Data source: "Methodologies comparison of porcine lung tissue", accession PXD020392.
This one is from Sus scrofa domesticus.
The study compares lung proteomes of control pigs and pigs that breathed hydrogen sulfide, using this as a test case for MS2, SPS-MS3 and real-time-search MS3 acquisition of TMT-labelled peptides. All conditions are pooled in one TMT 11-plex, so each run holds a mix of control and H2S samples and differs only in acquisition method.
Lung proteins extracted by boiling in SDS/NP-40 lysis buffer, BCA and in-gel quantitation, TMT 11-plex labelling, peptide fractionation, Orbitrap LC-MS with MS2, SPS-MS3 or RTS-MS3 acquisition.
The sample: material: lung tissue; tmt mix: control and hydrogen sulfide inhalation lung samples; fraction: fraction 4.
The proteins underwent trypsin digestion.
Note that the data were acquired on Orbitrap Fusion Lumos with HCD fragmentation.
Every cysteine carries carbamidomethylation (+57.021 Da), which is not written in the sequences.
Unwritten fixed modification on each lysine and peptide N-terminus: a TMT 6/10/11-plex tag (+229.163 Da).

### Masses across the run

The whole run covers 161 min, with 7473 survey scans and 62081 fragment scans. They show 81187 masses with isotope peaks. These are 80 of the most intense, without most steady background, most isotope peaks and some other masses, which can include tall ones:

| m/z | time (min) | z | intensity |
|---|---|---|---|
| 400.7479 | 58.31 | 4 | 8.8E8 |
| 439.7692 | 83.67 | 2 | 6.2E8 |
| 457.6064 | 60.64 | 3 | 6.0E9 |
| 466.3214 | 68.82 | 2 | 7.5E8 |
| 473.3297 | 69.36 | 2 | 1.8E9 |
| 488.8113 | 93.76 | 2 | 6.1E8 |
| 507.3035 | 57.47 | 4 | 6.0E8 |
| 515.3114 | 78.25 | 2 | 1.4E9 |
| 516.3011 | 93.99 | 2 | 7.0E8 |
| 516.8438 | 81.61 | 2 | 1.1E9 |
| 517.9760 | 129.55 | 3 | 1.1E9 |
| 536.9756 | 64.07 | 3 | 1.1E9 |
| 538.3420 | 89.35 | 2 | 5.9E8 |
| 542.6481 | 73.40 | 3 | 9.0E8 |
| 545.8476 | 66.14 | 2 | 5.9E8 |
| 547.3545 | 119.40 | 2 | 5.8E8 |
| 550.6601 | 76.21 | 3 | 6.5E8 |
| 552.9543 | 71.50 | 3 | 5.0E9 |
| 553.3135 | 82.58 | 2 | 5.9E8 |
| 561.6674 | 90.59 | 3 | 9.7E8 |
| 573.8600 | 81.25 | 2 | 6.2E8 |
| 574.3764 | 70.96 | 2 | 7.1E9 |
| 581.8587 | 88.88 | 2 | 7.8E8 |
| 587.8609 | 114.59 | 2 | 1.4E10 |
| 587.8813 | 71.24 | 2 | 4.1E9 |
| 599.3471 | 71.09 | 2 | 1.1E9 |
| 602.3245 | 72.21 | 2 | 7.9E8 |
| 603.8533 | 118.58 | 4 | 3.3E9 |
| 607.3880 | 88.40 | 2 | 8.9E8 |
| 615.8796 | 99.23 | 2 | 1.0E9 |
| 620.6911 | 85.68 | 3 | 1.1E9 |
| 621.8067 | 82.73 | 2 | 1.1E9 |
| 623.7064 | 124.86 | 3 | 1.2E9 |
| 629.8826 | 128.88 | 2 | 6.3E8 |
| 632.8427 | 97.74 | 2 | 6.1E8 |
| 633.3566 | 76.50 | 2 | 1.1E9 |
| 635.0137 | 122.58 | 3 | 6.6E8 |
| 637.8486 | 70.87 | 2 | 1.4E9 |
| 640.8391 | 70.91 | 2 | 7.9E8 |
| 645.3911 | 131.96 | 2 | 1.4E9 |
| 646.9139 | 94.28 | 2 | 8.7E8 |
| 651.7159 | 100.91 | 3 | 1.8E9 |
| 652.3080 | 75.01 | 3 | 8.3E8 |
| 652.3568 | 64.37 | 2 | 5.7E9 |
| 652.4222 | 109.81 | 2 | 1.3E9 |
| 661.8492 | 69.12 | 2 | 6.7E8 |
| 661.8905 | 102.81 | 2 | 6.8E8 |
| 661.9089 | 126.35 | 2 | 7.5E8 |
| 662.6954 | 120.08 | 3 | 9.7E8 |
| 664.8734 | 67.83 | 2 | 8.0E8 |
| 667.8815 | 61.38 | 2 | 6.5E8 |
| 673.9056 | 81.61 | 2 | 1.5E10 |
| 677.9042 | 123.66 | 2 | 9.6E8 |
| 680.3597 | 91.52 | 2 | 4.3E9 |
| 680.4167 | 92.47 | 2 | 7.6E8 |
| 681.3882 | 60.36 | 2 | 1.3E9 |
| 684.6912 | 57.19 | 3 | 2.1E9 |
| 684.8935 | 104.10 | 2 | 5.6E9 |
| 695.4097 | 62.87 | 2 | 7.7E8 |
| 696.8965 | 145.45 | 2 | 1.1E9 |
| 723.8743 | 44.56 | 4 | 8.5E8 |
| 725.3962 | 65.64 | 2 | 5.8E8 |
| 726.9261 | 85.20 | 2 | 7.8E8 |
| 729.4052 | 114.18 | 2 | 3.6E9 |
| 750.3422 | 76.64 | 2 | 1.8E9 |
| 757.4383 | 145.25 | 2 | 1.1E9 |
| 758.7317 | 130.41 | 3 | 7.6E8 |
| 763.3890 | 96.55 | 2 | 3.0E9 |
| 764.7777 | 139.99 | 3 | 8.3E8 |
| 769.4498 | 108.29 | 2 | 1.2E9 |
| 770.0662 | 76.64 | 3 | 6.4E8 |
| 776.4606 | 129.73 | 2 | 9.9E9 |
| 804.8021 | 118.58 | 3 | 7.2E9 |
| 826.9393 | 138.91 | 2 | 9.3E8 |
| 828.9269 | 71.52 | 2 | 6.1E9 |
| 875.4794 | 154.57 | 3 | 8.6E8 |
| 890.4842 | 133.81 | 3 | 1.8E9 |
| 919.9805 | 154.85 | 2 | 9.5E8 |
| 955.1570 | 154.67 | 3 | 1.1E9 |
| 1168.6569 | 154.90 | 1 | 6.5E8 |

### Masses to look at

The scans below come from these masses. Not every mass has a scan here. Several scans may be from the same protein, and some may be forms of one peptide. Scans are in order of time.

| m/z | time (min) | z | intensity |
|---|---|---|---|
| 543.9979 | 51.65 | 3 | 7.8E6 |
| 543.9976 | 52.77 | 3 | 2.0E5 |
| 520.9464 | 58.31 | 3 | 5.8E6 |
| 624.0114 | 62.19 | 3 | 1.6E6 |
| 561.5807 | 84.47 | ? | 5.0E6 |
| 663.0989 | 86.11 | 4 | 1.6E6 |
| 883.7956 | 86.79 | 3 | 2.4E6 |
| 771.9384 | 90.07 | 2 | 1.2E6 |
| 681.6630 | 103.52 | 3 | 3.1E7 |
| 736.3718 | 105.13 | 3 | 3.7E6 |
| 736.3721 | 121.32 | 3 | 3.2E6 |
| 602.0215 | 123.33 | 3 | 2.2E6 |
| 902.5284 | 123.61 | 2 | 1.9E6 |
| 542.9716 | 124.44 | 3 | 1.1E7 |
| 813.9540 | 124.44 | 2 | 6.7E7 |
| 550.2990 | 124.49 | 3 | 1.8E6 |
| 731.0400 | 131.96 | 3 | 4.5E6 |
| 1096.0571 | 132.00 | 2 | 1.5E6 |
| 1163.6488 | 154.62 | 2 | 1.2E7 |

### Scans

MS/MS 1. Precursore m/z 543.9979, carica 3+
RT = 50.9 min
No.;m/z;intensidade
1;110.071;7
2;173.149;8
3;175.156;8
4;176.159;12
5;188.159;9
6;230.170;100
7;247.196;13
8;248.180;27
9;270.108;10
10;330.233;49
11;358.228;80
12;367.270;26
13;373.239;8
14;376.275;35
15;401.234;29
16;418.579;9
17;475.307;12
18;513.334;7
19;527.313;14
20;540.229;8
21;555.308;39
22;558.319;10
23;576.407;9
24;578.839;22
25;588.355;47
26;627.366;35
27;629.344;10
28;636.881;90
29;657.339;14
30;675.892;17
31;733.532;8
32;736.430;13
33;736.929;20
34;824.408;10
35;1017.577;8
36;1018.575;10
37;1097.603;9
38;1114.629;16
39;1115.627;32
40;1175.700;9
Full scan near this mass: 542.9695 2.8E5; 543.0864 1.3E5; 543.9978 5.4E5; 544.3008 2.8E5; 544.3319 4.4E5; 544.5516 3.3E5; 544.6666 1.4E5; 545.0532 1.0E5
Proposed sequence: QPPETDKK, firm
Peak labels: 230.17 whole tag; 330.23 a1; 358.23 b1; 367.27 y2(2+); 376.28 y1; 475.31 y4(2+); 540.23 internal PPETD; 588.36 y6(2+); 636.88 y7(2+); 733.53 y2; 1175.70 y6

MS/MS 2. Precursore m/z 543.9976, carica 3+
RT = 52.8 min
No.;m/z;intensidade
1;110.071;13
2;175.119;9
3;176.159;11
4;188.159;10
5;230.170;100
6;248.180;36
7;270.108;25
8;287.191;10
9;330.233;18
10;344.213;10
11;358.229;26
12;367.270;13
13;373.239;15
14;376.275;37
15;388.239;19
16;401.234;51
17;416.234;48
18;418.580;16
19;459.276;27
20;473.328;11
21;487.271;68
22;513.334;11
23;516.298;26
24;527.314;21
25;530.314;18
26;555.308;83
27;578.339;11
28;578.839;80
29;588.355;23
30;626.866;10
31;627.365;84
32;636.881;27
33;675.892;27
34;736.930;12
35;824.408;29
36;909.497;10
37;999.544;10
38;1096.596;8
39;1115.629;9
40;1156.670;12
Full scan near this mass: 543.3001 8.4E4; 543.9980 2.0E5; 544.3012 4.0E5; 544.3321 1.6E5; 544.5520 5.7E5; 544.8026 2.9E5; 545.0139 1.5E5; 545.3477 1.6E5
The same precursor as scan 1, but 2 min later. Shared peaks include scan 1's b1, y1, y2(2+), y6(2+) and y7(2+).
Proposed sequence: QPPETDKK, good
Peak labels: 230.17 whole tag; 330.23 a1; 358.23 b1; 367.27 y2(2+); 376.28 y1; 588.36 y6(2+); 636.88 y7(2+)

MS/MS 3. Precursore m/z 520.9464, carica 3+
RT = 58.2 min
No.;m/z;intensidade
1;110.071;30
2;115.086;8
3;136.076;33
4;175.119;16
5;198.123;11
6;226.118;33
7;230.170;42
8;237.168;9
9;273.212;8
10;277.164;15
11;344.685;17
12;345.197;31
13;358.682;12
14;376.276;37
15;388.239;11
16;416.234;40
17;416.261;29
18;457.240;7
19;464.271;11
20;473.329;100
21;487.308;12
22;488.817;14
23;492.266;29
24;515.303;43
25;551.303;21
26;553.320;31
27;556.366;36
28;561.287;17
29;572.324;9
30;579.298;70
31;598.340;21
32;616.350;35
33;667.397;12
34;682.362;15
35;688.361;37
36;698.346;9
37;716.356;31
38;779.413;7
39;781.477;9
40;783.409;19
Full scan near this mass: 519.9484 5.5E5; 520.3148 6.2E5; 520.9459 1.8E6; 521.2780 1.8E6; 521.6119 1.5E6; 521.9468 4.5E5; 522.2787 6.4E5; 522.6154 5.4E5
Proposed sequence: DFSHPQM[Oxidation]PK, firm
Peak labels: 110.07 immonium H; 198.12 internal PQ-CO; 226.12 internal PQ; 230.17 whole tag; 237.17 y2(2+); 345.20 b1; 358.68 b4(2+); 376.28 y1; 464.27 a2; 473.33 y2; 492.27 b2; 551.30 a3; 556.37 y3-CH4SO; 561.29 b3-H2O; 579.30 b3; 688.36 a4; 698.35 b4-H2O; 716.36 b4; 781.48 y5-CH4SO

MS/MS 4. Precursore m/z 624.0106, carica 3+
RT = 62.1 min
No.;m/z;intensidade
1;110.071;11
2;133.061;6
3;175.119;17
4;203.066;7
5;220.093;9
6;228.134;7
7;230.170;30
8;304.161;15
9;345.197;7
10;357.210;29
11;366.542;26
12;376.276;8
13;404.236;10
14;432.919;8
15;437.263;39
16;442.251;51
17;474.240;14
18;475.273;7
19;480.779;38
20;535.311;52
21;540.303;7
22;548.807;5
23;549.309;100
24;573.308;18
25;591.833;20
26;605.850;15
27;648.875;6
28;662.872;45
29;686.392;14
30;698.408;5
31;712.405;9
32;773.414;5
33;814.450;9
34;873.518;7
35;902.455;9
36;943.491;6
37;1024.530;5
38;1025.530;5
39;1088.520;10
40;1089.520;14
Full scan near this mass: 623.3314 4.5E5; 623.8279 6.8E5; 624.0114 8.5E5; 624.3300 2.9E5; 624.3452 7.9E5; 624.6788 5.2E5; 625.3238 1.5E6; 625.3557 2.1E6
Proposed sequence: NKGDSHLNVQVSN, firm
Peak labels: 110.07 immonium H; 133.06 y1; 203.07 y2-NH3; 220.09 y2; 228.13 internal LN; 230.17 whole tag; 437.26 b4(2+); 480.78 b5(2+); 540.30 b6-H2O(2+); 549.31 b6(2+); 605.85 b7(2+); 662.87 b8(2+); 712.41 b9(2+); 773.41 y7; 873.52 b4

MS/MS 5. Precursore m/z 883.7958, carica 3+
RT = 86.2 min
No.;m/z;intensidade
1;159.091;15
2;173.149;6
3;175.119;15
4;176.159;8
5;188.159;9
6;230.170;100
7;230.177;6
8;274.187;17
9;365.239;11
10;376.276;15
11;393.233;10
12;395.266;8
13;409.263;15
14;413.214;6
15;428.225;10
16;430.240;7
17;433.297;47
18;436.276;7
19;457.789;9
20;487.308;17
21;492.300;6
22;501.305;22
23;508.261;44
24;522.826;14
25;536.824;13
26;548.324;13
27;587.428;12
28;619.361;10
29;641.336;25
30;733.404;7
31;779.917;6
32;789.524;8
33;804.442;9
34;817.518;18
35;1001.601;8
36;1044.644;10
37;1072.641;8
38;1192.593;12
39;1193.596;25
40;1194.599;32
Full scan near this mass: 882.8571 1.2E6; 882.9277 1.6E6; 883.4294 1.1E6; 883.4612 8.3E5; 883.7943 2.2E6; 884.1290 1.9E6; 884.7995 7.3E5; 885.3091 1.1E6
Proposed sequence: KTEPSAWGQDTGEANAN[Deamidated]GK, firm
Peak labels: 159.09 immonium W; 230.17 whole tag; 376.28 y1; 409.26 b3(2+); 433.30 y2; 457.79 b4(2+); 492.30 b5-H2O(2+); 501.31 b5(2+); 536.82 b6(2+); 548.32 y3; 587.43 b1; 619.36 y4; 733.40 y5; 779.92 b10(2+); 789.52 a3; 804.44 y6; 817.52 b3; 1001.60 b5; 1044.64 a6; 1072.64 b6

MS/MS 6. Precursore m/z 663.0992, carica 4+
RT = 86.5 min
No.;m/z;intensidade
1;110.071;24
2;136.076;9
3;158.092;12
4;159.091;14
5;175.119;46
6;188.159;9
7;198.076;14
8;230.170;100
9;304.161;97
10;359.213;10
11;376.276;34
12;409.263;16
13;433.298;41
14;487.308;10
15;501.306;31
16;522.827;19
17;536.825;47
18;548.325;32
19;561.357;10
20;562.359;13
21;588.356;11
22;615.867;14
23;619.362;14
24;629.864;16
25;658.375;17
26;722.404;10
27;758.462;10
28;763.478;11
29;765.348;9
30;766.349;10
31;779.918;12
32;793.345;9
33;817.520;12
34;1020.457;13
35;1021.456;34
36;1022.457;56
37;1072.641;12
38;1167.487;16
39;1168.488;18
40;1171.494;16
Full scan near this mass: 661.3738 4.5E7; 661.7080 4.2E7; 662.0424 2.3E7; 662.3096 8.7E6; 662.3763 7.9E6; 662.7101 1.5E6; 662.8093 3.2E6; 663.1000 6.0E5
Same neutral mass as scan 5, in a different charge state and at about the same time. Recurring here: scan 5's b5(2+), b6, b6(2+), b10(2+), y1, y2, y3 and y4.
Proposed sequence: KTEPSAWGQDTGEANAN[Deamidated]GK, firm
Peak labels: 159.09 immonium W; 230.17 whole tag; 376.28 y1; 409.26 b3(2+); 433.30 y2; 501.31 b5(2+); 536.83 b6(2+); 548.33 y3; 619.36 y4; 629.86 b7(2+); 658.38 b8(2+); 722.40 b9(2+); 779.92 b10(2+); 817.52 b3; 1072.64 b6

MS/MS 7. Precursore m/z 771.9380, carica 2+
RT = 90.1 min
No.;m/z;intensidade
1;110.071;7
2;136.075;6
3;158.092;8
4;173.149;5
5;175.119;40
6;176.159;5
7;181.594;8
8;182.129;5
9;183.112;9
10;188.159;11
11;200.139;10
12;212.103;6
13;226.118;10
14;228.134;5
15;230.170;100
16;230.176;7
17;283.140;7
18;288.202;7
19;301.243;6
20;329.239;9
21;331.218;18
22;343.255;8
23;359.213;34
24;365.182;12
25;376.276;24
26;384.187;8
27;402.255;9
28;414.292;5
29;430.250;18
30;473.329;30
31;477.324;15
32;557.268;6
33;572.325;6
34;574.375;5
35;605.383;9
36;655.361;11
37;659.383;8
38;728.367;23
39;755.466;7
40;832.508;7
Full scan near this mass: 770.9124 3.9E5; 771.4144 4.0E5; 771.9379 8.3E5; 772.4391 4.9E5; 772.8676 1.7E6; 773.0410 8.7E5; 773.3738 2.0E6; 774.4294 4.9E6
Proposed sequence: EAPAGWQTPK, firm
Peak labels: 226.12 internal PAG; 230.17 whole tag; 331.22 a1; 359.21 b1; 376.28 y1; 402.26 a2; 430.25 b2; 473.33 y2; 574.38 y3; 655.36 b5

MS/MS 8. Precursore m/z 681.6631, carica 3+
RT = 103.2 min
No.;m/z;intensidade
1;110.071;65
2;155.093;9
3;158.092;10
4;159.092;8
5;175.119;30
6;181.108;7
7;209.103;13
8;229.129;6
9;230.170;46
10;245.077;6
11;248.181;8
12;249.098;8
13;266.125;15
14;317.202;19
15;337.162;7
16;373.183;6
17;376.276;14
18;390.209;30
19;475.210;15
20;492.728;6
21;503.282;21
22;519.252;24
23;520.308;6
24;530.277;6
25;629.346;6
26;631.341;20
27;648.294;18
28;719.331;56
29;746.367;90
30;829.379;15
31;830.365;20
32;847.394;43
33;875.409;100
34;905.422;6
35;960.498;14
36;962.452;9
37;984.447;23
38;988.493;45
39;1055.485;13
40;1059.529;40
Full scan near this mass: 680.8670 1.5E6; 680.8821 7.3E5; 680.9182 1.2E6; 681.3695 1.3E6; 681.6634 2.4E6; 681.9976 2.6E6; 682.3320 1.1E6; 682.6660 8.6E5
Proposed sequence: SWQDELAHQAEEGSAR, firm
Peak labels: 110.07 immonium H; 158.09 y1-NH3; 159.09 immonium W; 175.12 y1; 181.11 internal AH-CO; 209.10 internal AH; 229.13 y2-NH3; 230.17 whole tag; 245.08 internal DE; 266.13 internal HQ; 317.20 b1; 337.16 internal AHQ; 373.18 y4-NH3; 390.21 y4; 492.73 y9(2+); 503.28 b2; 519.25 y5; 631.34 b3; 648.29 y6; 719.33 y7; 746.37 b4; 829.38 y8-H2O; 830.37 y8-NH3; 847.39 y8; 875.41 b5; 960.50 a6; 984.45 y9; 988.49 b6; 1055.49 y10; 1059.53 b7

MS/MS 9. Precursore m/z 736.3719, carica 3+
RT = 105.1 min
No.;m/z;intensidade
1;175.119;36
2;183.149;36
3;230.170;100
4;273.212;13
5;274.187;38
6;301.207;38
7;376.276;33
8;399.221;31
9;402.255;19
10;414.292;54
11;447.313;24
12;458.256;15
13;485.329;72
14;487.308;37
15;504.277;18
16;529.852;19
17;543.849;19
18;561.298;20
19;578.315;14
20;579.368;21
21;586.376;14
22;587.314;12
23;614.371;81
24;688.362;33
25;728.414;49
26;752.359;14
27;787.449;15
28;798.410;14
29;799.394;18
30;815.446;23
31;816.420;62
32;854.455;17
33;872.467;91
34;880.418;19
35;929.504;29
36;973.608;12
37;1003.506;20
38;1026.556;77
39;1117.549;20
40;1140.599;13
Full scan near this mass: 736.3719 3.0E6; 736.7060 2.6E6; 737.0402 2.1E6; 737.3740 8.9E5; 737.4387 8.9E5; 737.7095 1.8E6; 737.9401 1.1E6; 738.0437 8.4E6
Proposed sequence: ALAENSGMNPIQTM[Oxidation]TEVR, firm
Peak labels: 175.12 y1; 230.17 whole tag; 273.21 a1; 274.19 y2; 301.21 b1; 414.29 b2; 485.33 b3; 504.28 y4; 586.38 a4; 587.31 y5-CH4SO; 614.37 b4; 688.36 y6-CH4SO; 728.41 b5; 752.36 y6; 787.45 a6; 815.45 b6; 816.42 y7-CH4SO; 854.46 b7-H2O; 872.47 b7; 880.42 y7; 929.50 y8-CH4SO; 1003.51 b8; 1026.56 y9-CH4SO; 1117.55 b9; 1140.60 y10-CH4SO

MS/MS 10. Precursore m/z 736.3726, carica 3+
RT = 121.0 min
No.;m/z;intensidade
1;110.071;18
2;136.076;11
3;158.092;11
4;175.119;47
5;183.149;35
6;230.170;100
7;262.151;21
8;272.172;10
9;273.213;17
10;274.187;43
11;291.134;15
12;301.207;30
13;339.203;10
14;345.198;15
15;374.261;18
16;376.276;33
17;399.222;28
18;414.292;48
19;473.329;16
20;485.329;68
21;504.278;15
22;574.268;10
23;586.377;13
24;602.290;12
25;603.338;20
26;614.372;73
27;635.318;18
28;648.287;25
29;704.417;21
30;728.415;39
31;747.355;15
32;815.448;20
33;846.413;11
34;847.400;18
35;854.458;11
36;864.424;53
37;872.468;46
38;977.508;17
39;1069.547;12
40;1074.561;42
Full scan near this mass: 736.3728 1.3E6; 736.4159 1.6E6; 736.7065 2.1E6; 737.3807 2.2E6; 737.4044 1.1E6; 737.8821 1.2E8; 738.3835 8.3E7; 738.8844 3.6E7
Same precursor as scan 9, but 16 min later. A modification may sit on another residue here, which would move the fragments between the two sites. The peaks in common include that scan's b3, b4, b5, b6, b7, y1, y2 and y4.
Proposed sequence: ALAENSGM[Oxidation]NPIQTMTEVR, firm
Peak labels: 158.09 y1-NH3; 175.12 y1; 230.17 whole tag; 273.21 a1; 274.19 y2; 301.21 b1; 339.20 internal PIQ; 414.29 b2; 485.33 b3; 504.28 y4; 586.38 a4; 614.37 b4; 635.32 y5; 728.42 b5; 815.45 b6; 846.41 y7-H2O; 847.40 y7-NH3; 854.46 b7-H2O; 864.42 y7; 872.47 b7; 977.51 y8; 1069.55 b9-CH4SO; 1074.56 y9

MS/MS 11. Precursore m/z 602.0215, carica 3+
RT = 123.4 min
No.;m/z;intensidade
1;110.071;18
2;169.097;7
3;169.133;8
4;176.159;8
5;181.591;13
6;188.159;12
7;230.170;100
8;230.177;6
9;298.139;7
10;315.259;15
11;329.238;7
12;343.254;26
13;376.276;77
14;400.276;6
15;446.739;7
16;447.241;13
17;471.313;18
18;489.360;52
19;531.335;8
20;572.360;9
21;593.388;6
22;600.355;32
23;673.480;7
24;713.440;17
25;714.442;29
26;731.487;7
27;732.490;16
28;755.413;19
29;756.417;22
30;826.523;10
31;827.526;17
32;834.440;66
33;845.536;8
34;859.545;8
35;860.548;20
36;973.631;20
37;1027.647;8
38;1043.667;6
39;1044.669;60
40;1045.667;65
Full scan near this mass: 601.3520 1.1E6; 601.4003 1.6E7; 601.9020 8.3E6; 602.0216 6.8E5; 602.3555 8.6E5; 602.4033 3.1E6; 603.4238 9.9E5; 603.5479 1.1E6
Proposed sequence: TISTSDPAEALIK, good
Peak labels: 230.17 whole tag; 298.14 internal PAE; 376.28 y1; 489.36 y2; 531.34 b3; 673.48 y4; 834.44 b6

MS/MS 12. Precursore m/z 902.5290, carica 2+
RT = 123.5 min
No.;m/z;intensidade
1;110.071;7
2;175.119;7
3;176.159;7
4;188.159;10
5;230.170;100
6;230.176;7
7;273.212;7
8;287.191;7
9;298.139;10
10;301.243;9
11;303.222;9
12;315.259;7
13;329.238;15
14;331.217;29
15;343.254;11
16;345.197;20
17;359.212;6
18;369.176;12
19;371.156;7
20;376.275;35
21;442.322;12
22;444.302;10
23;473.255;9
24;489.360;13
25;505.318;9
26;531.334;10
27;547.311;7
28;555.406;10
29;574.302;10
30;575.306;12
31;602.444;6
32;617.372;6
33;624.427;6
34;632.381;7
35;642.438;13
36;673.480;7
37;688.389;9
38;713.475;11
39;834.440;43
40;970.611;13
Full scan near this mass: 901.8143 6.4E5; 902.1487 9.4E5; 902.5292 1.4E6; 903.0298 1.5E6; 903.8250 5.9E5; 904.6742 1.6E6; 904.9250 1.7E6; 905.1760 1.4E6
The same neutral mass as scan 11, at another charge and at about the same time. The peaks in common include that scan's b3, b6, y1, y2 and y4.
Proposed sequence: TISTSDPAEALIK, firm
Peak labels: 230.17 whole tag; 298.14 internal PAE; 303.22 a1; 331.22 b1; 369.18 internal PAEA; 371.16 internal SDPA; 376.28 y1; 444.30 b2; 489.36 y2; 531.33 b3; 602.44 y3; 632.38 b4; 673.48 y4; 834.44 b6; 970.61 y7

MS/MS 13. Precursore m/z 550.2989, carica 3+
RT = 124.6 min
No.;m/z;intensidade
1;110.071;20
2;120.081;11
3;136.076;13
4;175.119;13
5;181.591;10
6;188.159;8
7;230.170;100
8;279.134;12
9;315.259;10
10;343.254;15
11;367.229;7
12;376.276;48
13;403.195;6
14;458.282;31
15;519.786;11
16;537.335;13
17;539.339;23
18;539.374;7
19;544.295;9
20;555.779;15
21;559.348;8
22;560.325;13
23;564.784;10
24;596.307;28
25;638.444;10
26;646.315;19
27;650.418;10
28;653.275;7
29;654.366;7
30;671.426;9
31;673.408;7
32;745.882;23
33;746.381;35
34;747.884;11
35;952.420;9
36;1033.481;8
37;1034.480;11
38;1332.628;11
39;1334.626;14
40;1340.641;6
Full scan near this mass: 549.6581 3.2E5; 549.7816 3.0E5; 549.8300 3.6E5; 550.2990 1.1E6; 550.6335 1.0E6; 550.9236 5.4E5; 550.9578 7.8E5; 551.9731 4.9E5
Proposed sequence: LDVTSVEDYK with a sodium ion in place of a proton (+21.982 Da); the site is not settled, good
Peak labels: 136.08 immonium Y; 230.17 whole tag; 315.26 a1; 343.25 b1; 376.28 y1; 403.20 y4(2+); 458.28 b2; 539.34 y2; 544.30 p-H2O(3+); 596.31 y8(2+); 654.37 y3

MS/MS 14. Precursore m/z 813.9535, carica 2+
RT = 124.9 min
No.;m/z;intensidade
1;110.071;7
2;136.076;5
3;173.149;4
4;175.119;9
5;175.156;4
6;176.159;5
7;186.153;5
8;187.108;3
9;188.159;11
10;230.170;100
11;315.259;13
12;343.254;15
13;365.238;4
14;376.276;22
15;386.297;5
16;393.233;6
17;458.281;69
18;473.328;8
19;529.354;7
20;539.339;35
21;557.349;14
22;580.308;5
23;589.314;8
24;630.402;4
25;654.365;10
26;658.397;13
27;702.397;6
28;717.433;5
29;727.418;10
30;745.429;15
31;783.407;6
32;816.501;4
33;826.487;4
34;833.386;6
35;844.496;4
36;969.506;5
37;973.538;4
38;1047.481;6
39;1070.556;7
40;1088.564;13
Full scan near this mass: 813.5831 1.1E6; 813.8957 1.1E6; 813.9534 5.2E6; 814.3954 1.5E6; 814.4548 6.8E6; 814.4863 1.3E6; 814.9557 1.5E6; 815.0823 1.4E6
Relative to scan 13, the neutral mass is about 21.98 Da lighter. Shared peaks include scan 13's b1, b2, y1, y2 and y3.
Proposed sequence: LDVTSVEDYK, firm
Peak labels: 136.08 immonium Y; 187.11 internal SV; 230.17 whole tag; 315.26 a1; 343.25 b1; 376.28 y1; 458.28 b2; 529.35 a3; 539.34 y2; 557.35 b3; 630.40 a4; 654.37 y3; 658.40 b4; 717.43 a5; 727.42 b5-H2O; 745.43 b5; 783.41 y4; 816.50 a6; 826.49 b6-H2O; 844.50 b6; 969.51 y6; 973.54 b7; 1070.56 y7; 1088.56 b8

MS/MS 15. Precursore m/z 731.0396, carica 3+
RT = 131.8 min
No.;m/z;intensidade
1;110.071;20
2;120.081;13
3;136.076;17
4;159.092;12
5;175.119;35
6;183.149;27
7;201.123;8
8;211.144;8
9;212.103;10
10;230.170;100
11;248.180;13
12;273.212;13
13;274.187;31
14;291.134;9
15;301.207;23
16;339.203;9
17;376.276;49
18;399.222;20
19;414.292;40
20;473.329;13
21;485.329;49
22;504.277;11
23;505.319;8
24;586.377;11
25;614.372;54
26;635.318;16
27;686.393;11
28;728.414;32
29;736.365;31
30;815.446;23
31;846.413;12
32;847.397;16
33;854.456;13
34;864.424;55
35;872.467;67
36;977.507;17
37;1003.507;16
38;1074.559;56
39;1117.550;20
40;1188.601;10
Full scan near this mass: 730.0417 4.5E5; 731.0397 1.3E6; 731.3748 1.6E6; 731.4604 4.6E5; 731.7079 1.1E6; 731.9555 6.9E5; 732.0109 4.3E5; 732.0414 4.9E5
Against scan 9, the neutral mass is about 16.00 Da lighter. Shared peaks include scan 9's b5, b6, b7, b8, b9, y1, y2 and y4. Shifted by that mass: that scan's y6 to 736.37, y7 to 864.42.
Proposed sequence: ALAENSGMNPIQTMTEVR, firm
Peak labels: 175.12 y1; 183.15 internal PI-CO; 211.14 internal PI; 212.10 internal NP; 230.17 whole tag; 273.21 a1; 274.19 y2; 301.21 b1; 339.20 internal PIQ; 414.29 b2; 485.33 b3; 504.28 y4; 586.38 a4; 614.37 b4; 635.32 y5; 728.41 b5; 736.37 y6; 815.45 b6; 846.41 y7-H2O; 847.40 y7-NH3; 854.46 b7-H2O; 864.42 y7; 872.47 b7; 977.51 y8; 1003.51 b8; 1074.56 y9; 1117.55 b9; 1188.60 y10

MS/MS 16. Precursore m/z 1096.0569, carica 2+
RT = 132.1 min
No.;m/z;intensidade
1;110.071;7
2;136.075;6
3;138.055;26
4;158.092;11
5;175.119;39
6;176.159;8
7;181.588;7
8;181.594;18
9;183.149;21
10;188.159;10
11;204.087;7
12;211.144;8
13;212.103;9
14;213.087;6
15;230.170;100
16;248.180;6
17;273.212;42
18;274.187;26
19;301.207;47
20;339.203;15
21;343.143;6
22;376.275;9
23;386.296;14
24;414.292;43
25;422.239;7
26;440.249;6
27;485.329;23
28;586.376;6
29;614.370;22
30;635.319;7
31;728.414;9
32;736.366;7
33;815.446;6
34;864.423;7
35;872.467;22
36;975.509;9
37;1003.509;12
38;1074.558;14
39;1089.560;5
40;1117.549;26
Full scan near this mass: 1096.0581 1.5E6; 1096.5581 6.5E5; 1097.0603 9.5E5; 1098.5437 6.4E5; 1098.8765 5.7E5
Same neutral mass as scan 15, in a different charge state and at about the same time. Shared peaks include that scan's b8, b9, y1, y2, y5, y6, y7 and y9.
Proposed sequence: ALAENSGMNPIQTMTEVR, firm
Peak labels: 158.09 y1-NH3; 175.12 y1; 183.15 internal PI-CO; 211.14 internal PI; 212.10 internal NP; 230.17 whole tag; 273.21 a1; 274.19 y2; 301.21 b1; 339.20 internal PIQ; 343.14 internal MNP; 386.30 a2; 414.29 b2; 440.25 internal PIQT; 485.33 b3; 586.38 a4; 614.37 b4; 635.32 y5; 728.41 b5; 736.37 y6; 815.45 b6; 864.42 y7; 872.47 b7; 975.51 a8; 1003.51 b8; 1074.56 y9; 1089.56 a9; 1117.55 b9

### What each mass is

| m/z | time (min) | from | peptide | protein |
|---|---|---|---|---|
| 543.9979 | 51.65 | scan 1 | QPPETDKK | Metadherin (A0A8D1M005) |
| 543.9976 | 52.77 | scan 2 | QPPETDKK | Metadherin (A0A8D1M005) |
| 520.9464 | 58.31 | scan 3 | DFSHPQM[Oxidation]PK | T-complex protein 1 subunit epsilon (A0A8D1CTH2) |
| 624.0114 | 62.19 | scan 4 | NKGDSHLNVQVSN | Metadherin (A0A8D1M005) |
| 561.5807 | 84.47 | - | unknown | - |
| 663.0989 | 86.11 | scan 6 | KTEPSAWGQDTGEANAN[Deamidated]GK | Metadherin (A0A8D1M005) |
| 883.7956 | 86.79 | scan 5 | KTEPSAWGQDTGEANAN[Deamidated]GK | Metadherin (A0A8D1M005) |
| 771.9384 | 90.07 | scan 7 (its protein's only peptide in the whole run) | EAPAGWQTPK | AURKAIP1 (rests on one peptide) |
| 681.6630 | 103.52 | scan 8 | SWQDELAHQAEEGSAR | Metadherin (A0A8D1M005) |
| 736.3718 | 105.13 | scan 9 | ALAENSGMNPIQTM[Oxidation]TEVR | T-complex protein 1 subunit epsilon (A0A8D1CTH2) |
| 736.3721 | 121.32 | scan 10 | ALAENSGM[Oxidation]NPIQTMTEVR | T-complex protein 1 subunit epsilon (A0A8D1CTH2) |
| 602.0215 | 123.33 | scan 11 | TISTSDPAEALIK | Metadherin (A0A8D1M005) |
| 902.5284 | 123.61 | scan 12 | TISTSDPAEALIK | Metadherin (A0A8D1M005) |
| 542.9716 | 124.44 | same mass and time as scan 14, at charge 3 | LDVTSVEDYK | T-complex protein 1 subunit epsilon (A0A8D1CTH2) |
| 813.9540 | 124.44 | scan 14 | LDVTSVEDYK | T-complex protein 1 subunit epsilon (A0A8D1CTH2) |
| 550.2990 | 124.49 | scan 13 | LDVTSVEDYK with a sodium ion in place of a proton (+21.982 Da) (unlocalised) | T-complex protein 1 subunit epsilon (A0A8D1CTH2) |
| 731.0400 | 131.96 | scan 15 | ALAENSGMNPIQTMTEVR | T-complex protein 1 subunit epsilon (A0A8D1CTH2) |
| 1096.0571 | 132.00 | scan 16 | ALAENSGMNPIQTMTEVR | T-complex protein 1 subunit epsilon (A0A8D1CTH2) |
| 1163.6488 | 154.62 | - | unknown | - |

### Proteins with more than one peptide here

- Scans 1, 2, 4, 5, 6, 8, 11 and 12: 5 peptides of Metadherin (A0A8D1M005). These scans cover residues 5-20, 151-158, 247-259, 316-334 and 522-534 of its 613 residues.
- Scans 3, 9, 10, 13, 14, 15 and 16: 3 peptides of T-complex protein 1 subunit epsilon (A0A8D1CTH2). These scans cover residues 233-241, 291-300 and 486-503 of its 566 residues.